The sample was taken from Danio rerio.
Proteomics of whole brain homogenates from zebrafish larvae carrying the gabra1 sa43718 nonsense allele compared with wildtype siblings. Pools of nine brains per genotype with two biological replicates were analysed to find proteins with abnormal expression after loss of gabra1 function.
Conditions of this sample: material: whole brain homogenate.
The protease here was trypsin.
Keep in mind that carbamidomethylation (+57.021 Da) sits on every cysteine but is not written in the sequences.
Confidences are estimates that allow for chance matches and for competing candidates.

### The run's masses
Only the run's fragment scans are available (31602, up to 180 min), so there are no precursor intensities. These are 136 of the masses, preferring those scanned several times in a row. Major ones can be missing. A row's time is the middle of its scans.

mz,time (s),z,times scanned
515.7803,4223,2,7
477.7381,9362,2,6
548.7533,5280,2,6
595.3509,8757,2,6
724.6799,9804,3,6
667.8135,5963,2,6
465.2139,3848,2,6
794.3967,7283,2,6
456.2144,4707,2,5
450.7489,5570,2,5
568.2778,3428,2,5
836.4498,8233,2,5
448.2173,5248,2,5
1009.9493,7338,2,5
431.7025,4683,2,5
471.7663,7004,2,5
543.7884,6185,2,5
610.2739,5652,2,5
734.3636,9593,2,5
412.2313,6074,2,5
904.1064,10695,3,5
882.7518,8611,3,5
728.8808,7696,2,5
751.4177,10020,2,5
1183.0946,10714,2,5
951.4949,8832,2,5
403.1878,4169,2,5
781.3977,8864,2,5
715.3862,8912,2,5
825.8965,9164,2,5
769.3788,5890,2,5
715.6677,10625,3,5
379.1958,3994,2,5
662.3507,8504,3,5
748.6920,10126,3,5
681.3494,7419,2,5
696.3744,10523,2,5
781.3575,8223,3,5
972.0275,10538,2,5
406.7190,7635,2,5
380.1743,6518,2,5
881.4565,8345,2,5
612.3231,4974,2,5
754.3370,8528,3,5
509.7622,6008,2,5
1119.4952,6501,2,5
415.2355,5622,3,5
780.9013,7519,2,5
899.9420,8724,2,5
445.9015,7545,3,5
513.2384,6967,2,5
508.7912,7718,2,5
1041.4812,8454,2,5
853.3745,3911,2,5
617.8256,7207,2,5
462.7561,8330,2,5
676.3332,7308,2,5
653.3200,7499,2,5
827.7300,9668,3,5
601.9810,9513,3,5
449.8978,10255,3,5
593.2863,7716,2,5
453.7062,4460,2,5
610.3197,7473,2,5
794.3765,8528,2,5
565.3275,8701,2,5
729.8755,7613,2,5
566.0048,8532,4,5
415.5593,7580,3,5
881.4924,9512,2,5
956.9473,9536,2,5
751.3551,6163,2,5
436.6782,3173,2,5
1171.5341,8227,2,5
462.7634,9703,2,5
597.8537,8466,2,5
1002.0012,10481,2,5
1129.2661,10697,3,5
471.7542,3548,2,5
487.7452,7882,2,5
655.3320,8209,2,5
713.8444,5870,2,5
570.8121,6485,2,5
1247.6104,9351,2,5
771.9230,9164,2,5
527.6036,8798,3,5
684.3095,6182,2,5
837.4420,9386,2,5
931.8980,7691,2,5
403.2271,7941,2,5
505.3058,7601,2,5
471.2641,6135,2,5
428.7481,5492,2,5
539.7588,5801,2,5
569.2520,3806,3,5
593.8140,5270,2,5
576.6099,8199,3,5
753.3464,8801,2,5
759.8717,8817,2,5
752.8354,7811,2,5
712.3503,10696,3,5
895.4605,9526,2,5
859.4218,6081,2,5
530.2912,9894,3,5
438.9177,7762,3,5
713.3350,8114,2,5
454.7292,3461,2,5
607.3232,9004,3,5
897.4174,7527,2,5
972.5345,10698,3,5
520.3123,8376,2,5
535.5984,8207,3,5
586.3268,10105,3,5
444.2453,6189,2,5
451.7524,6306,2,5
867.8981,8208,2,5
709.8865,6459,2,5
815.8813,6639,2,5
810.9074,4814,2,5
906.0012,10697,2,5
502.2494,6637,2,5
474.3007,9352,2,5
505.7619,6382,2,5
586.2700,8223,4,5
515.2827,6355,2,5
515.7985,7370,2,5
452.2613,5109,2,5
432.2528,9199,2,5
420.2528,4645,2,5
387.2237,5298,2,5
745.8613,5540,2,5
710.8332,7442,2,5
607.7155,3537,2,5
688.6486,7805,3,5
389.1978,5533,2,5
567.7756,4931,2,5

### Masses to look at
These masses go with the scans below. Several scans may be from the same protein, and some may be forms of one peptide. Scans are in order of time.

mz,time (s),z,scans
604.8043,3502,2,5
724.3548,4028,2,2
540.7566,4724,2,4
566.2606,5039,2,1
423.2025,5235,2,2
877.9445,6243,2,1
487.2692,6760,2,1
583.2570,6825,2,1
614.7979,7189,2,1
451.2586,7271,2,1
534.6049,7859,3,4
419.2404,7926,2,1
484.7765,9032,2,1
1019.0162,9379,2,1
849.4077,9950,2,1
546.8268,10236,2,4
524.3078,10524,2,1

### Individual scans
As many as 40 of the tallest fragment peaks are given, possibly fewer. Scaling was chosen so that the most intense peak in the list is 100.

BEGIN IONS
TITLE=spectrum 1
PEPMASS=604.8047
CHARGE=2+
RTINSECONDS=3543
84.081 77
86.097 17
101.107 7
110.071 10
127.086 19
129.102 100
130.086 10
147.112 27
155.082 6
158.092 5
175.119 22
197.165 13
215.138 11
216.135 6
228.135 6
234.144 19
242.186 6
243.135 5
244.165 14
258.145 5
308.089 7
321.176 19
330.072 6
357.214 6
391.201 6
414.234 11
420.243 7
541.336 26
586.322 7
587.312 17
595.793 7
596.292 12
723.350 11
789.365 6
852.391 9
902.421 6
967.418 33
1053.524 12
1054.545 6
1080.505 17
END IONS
Top candidate: KIDESSEVSSK (very strong, 99%)
Labelled peaks: 84.081: K-NH3 immonium | 86.097: L/I immonium | 101.107: a1 | 129.102: y1-H2O | 130.086: y1-NH3 | 147.112: y1 | 216.135: y2-H2O | 234.144: y2 | 242.186: b2 | 321.176: y3 | 357.214: b3 | 420.243: y4 | 595.793: p-H2O++ | 596.292: p-NH3++ | 723.350: y7 | 789.365: b7 | 852.391: y8 | 967.418: y9 | 1080.505: y10

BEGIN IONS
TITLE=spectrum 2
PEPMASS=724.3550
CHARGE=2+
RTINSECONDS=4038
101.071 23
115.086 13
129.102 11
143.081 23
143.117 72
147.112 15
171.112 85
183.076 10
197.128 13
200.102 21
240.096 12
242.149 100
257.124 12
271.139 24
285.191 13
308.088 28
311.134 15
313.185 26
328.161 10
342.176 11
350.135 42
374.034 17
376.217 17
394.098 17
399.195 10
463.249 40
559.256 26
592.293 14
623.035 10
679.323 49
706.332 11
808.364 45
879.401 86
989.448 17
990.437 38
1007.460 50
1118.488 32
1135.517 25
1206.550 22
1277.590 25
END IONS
Top candidate: AVAAQQAESESTQK (very strong, 99%)
Labelled peaks: 101.071: Q immonium | 115.086: internal-AA-CO | 129.102: y1-H2O | 143.081: internal-AA | 143.117: a2 | 147.112: y1 | 171.112: b2 | 200.102: internal-AQ | 242.149: b3 | 257.124: internal-QQ | 271.139: internal-AAQ | 285.191: a4 | 313.185: b4 | 328.161: internal-AQQ | 376.217: y3 | 399.195: internal-AAQQ | 463.249: y4 | 559.256: y10-H2O++ | 592.293: y5 | 679.323: y6 | 808.364: y7 | 879.401: y8 | 989.448: y9-H2O | 990.437: y9-NH3 | 1007.460: y9 | 1118.488: y10-NH3 | 1135.517: y10 | 1206.550: y11 | 1277.590: y12

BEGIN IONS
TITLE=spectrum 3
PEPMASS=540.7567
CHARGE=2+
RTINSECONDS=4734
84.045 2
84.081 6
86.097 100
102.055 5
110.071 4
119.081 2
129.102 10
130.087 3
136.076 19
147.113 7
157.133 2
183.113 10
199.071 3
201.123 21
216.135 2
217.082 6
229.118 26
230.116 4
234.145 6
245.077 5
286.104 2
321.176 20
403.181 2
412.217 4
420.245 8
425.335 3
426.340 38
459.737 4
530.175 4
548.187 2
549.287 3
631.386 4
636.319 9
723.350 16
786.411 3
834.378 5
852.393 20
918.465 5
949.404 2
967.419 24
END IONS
Against scan 1, this peptide measures about 128.10 Da lighter. Recurring here: scan 1's y1, y2, y3, y4, y7, y8 and y9. Shifted by that mass: that scan's b3 to 229.118 (b2 here).
Top candidate: IDESSEVSSK (very strong, 99%)
Labelled peaks: 84.045: E-H2O immonium | 84.081: K-NH3 immonium | 86.097: L/I immonium | 102.055: E immonium | 129.102: y1-H2O | 130.087: y1-NH3 | 147.113: y1 | 199.071: internal-ES-H2O | 201.123: a2 | 216.135: y2-H2O | 217.082: internal-ES | 229.118: b2 | 234.145: y2 | 245.077: internal-DE | 321.176: y3 | 403.181: internal-SSEV | 420.245: y4 | 549.287: y5 | 636.319: y6 | 723.350: y7 | 834.378: y8-H2O | 852.393: y8 | 949.404: y9-H2O | 967.419: y9

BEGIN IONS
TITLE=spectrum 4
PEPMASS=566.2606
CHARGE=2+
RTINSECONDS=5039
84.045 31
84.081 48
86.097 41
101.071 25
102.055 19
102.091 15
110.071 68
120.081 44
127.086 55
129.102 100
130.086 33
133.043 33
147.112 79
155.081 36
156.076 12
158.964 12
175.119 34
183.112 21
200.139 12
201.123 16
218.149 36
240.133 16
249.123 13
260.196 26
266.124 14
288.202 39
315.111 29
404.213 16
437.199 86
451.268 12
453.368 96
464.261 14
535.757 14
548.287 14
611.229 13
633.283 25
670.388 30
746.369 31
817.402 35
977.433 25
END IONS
Top candidate: GPCAINDADAK (very strong, 99%)
Labelled peaks: 84.081: K-NH3 immonium | 86.097: L/I immonium | 127.086: a2 | 129.102: y1-H2O | 130.086: y1-NH3 | 133.043: C(cam) immonium | 147.112: y1 | 155.081: b2 | 200.139: y2-H2O | 201.123: y2-NH3 | 218.149: y2 | 315.111: b3 | 404.213: y4 | 633.283: y6 | 746.369: y7 | 817.402: y8 | 977.433: y9

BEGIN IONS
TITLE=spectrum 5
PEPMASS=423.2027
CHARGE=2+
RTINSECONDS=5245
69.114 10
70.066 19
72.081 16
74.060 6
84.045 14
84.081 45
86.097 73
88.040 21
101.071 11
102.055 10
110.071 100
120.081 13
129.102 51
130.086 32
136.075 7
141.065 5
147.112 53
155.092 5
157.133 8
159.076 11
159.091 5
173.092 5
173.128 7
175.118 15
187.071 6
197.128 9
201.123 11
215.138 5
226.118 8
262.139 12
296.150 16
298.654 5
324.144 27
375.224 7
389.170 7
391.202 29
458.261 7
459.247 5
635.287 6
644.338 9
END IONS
Top candidate: [Gln->pyro-Glu]-QGGSASDIK (very weak, 30%)
Labelled peaks: 84.045: a1 | 84.081: K-NH3 immonium | 86.097: L/I immonium | 88.040: D immonium | 101.071: Q immonium | 129.102: y1-H2O | 130.086: y1-NH3 | 141.065: a2 | 147.112: y1 | 375.224: y3

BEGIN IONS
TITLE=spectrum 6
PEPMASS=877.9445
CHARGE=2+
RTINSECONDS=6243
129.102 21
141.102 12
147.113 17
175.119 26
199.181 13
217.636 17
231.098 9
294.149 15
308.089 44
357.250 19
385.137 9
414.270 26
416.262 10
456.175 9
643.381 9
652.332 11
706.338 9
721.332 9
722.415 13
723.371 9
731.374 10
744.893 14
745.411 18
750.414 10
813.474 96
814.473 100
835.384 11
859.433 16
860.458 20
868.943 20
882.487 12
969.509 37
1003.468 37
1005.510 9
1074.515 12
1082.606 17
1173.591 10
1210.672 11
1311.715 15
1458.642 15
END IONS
Top candidate: NGGGASTQLSHTEVAAVR (strong, 90%)
Labelled peaks: 175.119: y1 | 416.262: y4 | 745.411: y7 | 868.943: p-H2O++ | 882.487: y8 | 969.509: y9 | 1082.606: y10 | 1210.672: y11 | 1311.715: y12

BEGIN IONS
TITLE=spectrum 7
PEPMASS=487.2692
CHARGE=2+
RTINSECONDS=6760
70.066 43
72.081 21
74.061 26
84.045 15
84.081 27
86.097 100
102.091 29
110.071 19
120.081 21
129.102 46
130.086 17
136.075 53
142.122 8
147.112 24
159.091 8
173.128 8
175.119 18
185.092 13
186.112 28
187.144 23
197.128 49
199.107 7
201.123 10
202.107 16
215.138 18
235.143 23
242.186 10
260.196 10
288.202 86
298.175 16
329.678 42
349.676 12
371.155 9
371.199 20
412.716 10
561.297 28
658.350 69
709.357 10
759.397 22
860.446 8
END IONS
Top candidate: LTTPSADLR (very strong, 99%)
Labelled peaks: 70.066: P immonium | 74.061: T immonium | 86.097: L/I immonium | 175.119: y1 | 185.092: internal-PS | 187.144: a2 | 197.128: b2-H2O | 199.107: internal-TP | 215.138: b2 | 288.202: y2 | 298.175: b3-H2O | 329.678: y6++ | 371.155: internal-PSAD | 371.199: y7-H2O++ | 561.297: y5 | 658.350: y6 | 759.397: y7 | 860.446: y8

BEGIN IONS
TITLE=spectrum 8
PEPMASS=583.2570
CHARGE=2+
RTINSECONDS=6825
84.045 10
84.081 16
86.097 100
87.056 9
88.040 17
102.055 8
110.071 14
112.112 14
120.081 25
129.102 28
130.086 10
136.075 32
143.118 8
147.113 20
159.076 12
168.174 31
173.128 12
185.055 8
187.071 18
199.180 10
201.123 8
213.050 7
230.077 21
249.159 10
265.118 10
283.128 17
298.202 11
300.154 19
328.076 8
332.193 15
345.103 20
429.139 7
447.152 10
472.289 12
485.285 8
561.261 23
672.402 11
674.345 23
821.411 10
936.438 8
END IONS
Top candidate: DNDFINDGQK (strong, 90%)
Labelled peaks: 84.045: Q-NH3 immonium | 84.081: K-NH3 immonium | 86.097: L/I immonium | 87.056: N immonium | 88.040: a1 | 120.081: F immonium | 129.102: y1-H2O | 130.086: y1-NH3 | 147.113: y1 | 213.050: b2-NH3 | 230.077: b2 | 328.076: b3-NH3 | 332.193: y3 | 345.103: b3 | 561.261: y5 | 674.345: y6 | 821.411: y7 | 936.438: y8

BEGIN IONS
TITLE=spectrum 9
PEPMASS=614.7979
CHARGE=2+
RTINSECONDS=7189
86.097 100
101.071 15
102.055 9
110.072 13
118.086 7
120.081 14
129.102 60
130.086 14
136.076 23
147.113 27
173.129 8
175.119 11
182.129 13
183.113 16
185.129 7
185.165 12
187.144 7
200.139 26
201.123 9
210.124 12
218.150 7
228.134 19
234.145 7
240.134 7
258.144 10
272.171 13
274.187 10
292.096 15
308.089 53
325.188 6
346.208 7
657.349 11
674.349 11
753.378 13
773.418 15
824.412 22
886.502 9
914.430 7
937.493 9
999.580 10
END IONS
Top candidate: SGM[Oxidation]LAAETAFSK (strong, 90%)
Labelled peaks: 86.097: L/I immonium | 102.055: E immonium | 120.081: F immonium | 129.102: y1-H2O | 130.086: y1-NH3 | 147.113: y1 | 234.145: y2 | 292.096: b3 | 753.378: y7 | 824.412: y8 | 937.493: y9
Probably co-isolated: QVILVQEAAQK, charge 2, m/z 613.86; its peaks: 228.134: b2 | 346.208: y3 | 674.349: y6 | 773.418: y7 | 886.502: y8 | 999.580: y9

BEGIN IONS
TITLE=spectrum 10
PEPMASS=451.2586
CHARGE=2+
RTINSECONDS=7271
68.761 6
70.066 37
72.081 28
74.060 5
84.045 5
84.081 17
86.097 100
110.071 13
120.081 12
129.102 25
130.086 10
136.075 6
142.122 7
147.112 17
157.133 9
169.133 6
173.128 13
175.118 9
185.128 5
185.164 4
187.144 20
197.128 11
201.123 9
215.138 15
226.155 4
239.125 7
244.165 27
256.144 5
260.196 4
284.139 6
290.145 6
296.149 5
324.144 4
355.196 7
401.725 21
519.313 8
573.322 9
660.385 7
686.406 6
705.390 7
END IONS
Top candidate: VPWTVATK (strong, 90%)
Labelled peaks: 70.066: P immonium | 72.081: V immonium | 74.060: T immonium | 84.081: K-NH3 immonium | 129.102: y1-H2O | 130.086: y1-NH3 | 147.112: y1 | 169.133: a2 | 197.128: b2 | 201.123: y4-NH3++ | 401.725: y7++ | 519.313: y5 | 705.390: y6

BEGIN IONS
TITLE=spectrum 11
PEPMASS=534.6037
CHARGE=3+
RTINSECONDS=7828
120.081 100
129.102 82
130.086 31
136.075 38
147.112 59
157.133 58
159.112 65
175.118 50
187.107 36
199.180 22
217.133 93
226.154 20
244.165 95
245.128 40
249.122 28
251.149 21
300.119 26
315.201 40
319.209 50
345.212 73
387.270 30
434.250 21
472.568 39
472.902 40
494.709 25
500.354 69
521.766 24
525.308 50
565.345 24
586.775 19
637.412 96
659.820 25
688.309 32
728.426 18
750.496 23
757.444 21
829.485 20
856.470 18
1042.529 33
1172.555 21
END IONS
Top candidate: VSPFEGEQYHIAPK (very strong, 99%)
Labelled peaks: 120.081: F immonium | 129.102: y1-H2O | 130.086: y1-NH3 | 136.075: Y immonium | 147.112: y1 | 159.112: a2 | 187.107: b2 | 226.154: y2-H2O | 244.165: y2 | 315.201: y3 | 472.568: y12+++ | 472.902: y12+++ isotope | 521.766: y9++ | 565.345: y5 | 659.820: y11++ | 856.470: y7 | 1042.529: y9

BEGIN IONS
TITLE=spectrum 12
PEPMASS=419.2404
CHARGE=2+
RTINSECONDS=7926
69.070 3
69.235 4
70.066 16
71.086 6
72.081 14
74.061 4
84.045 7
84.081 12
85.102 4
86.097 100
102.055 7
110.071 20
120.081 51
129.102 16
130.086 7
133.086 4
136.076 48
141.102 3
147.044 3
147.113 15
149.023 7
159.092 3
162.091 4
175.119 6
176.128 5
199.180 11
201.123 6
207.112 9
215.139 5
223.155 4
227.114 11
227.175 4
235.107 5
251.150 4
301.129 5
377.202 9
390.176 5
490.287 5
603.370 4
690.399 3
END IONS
Top candidate: FSILTEK (very strong, 99%)
Labelled peaks: 74.061: T immonium | 84.045: E-H2O immonium | 84.081: K-NH3 immonium | 86.097: L/I immonium | 102.055: E immonium | 120.081: F immonium | 129.102: y1-H2O | 130.086: y1-NH3 | 147.113: y1 | 199.180: internal-IL-CO | 201.123: internal-SI | 207.112: a2 | 215.139: internal-LT | 227.175: internal-IL | 235.107: b2 | 377.202: y3 | 490.287: y4 | 603.370: y5 | 690.399: y6

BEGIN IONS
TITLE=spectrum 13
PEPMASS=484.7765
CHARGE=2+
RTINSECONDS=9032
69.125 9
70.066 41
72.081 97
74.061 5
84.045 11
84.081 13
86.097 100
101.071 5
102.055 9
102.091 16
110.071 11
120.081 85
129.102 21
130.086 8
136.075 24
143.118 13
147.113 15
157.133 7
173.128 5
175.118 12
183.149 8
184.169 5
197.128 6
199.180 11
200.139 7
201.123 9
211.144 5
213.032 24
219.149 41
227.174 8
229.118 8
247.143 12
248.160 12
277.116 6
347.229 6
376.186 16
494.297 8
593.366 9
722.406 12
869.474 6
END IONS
Top candidate: VFEVFVTK (very strong, 99%)
Labelled peaks: 72.081: V immonium | 74.061: T immonium | 84.045: E-H2O immonium | 84.081: K-NH3 immonium | 102.055: E immonium | 120.081: F immonium | 129.102: y1-H2O | 130.086: y1-NH3 | 147.113: y1 | 173.128: internal-VT-CO | 201.123: internal-VT | 219.149: a2 | 229.118: internal-EV | 247.143: b2 | 248.160: y2 | 277.116: internal-FE | 347.229: y3 | 376.186: b3 | 494.297: y4 | 593.366: y5 | 722.406: y6 | 869.474: y7

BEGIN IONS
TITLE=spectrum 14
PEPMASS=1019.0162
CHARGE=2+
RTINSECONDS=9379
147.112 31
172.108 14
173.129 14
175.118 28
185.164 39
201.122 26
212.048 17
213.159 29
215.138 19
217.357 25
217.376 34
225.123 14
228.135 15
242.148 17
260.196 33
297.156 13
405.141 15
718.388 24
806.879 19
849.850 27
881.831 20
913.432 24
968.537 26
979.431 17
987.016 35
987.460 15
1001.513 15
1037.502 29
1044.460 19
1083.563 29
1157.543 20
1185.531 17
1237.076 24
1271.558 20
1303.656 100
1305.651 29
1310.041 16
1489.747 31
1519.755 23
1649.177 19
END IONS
Top candidate: VLSTM[Oxidation]SVGYDHLSLEELK (very strong, 99%)
Labelled peaks: 147.112: y1 | 185.164: a2 | 213.159: b2 | 260.196: y2 | 718.388: y6 | 968.537: y8 | 987.016: p-CH4SO++ | 1083.563: y9 | 1303.656: y11 | 1489.747: y13

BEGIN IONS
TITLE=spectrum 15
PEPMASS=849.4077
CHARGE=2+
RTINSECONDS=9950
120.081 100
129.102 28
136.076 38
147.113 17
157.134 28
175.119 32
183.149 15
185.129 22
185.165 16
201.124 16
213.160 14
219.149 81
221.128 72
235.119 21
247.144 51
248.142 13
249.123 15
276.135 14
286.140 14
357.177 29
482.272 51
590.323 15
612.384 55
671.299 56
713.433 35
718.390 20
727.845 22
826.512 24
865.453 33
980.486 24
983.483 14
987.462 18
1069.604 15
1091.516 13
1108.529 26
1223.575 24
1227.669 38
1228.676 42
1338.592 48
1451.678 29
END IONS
Top candidate: FVIDDQDFQNSLTR (very strong, 99%)
Labelled peaks: 120.081: F immonium | 175.119: y1 | 185.165: internal-VI-CO | 201.124: internal-SL | 213.160: internal-VI | 219.149: a2 | 247.144: b2 | 276.135: internal-FQ | 590.323: y5 | 718.390: y6 | 865.453: y7 | 980.486: y8 | 1091.516: y9-NH3 | 1108.529: y9 | 1223.575: y10 | 1338.592: y11 | 1451.678: y12

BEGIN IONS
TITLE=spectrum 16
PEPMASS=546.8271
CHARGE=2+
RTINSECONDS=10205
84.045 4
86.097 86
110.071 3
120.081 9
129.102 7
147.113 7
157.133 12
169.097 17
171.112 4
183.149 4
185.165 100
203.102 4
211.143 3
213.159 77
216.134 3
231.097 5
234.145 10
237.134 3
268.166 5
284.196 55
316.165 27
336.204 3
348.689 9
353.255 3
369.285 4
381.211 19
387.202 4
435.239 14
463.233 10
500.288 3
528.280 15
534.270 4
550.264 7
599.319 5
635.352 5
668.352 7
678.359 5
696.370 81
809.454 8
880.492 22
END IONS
Top candidate: LVAIPAFFSK (very strong, 99%)
Labelled peaks: 86.097: L/I immonium | 120.081: F immonium | 129.102: y1-H2O | 147.113: y1 | 169.097: internal-PA | 171.112: internal-VA | 183.149: internal-IP-CO | 185.165: a2 | 211.143: internal-IP | 213.159: b2 | 216.134: y2-H2O | 234.145: y2 | 284.196: b3 | 316.165: internal-PAF | 348.689: y6++ | 381.211: y3 | 463.233: internal-PAFF | 528.280: y4 | 550.264: internal-PAFFS | 599.319: y5 | 678.359: y6-H2O | 696.370: y6 | 809.454: y7 | 880.492: y8

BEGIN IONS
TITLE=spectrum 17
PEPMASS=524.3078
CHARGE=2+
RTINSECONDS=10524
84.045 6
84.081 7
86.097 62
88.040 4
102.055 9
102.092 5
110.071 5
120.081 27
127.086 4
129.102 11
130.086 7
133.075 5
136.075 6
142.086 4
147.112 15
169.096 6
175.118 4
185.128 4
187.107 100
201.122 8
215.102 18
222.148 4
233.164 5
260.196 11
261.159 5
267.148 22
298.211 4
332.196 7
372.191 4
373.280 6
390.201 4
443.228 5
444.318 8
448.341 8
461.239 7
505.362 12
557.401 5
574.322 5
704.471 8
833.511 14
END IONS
Top candidate: DVEFLALLK (very strong, 99%)
Labelled peaks: 84.045: E-H2O immonium | 84.081: K-NH3 immonium | 86.097: L/I immonium | 88.040: a1 | 102.055: E immonium | 120.081: F immonium | 129.102: y1-H2O | 130.086: y1-NH3 | 147.112: y1 | 185.128: internal-LA | 187.107: a2 | 215.102: b2 | 233.164: internal-FL-CO | 260.196: y2 | 261.159: internal-FL | 298.211: internal-LAL | 332.196: internal-FLA | 372.191: internal-EFL-H2O | 373.280: y3 | 390.201: internal-EFL | 444.318: y4 | 461.239: internal-EFLA | 557.401: y5 | 704.471: y6 | 833.511: y7

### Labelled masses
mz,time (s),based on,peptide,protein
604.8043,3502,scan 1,KIDESSEVSSK,opn1sw1
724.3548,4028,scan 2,AVAAQQAESESTQK,opn1sw1
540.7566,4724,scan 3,IDESSEVSSK,opn1sw1
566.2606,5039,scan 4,GPCAINDADAK,slc6a11b
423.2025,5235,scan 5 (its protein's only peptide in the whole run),[Gln->pyro-Glu]-QGGSASDIK (only a guess),"hmbox1a, if the peptide is right (rests on one peptide)"
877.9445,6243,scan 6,NGGGASTQLSHTEVAAVR,nol4lb
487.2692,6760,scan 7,LTTPSADLR,slc6a11b
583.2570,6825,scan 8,DNDFINDGQK,pip4k2aa
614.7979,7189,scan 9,SGM[Oxidation]LAAETAFSK,etfdh
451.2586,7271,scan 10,VPWTVATK,slirp
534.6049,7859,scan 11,VSPFEGEQYHIAPK,opn1sw1
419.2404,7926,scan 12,FSILTEK,etfdh
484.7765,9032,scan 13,VFEVFVTK,slirp
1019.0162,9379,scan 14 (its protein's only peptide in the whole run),VLSTM[Oxidation]SVGYDHLSLEELK,grhprb (rests on one peptide)
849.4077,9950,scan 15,FVIDDQDFQNSLTR,pip4k2aa
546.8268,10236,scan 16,LVAIPAFFSK,opn1sw1
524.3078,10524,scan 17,DVEFLALLK,pip4k2aa

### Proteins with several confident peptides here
- Scans 1, 2, 3, 11 and 16: 5 peptides of Opsin-1, short-wave-sensitive 1 (opn1sw1, Q9W6A9). These scans cover residues 14-27, 225-238, 280-289 and 318-328 of its 336 residues.
- Scans 4 and 7: 2 peptides of Sodium- and chloride-dependent GABA transporter 3 (slc6a11b, A0AC58GRB1). These scans cover residues 573-581 and 590-600 of its 617 residues.
- Scans 8, 15 and 17: 3 peptides of Phosphatidylinositol 5-phosphate 4-kinase type-2 alpha (pip4k2aa, B3DJ34). These scans cover residues 104-117, 234-243 and 261-269 of its 404 residues.
- Scans 9 and 12: 2 peptides of Electron transfer flavoprotein-ubiquinone oxidoreductase (etfdh, Q66I16). These scans cover residues 147-153 and 406-417 of its 617 residues.
- Scans 10 and 13: 2 peptides of SRA stem-loop-interacting RNA-binding protein (slirp, X1WCD3). These scans cover residues 12-27 of its 103 residues.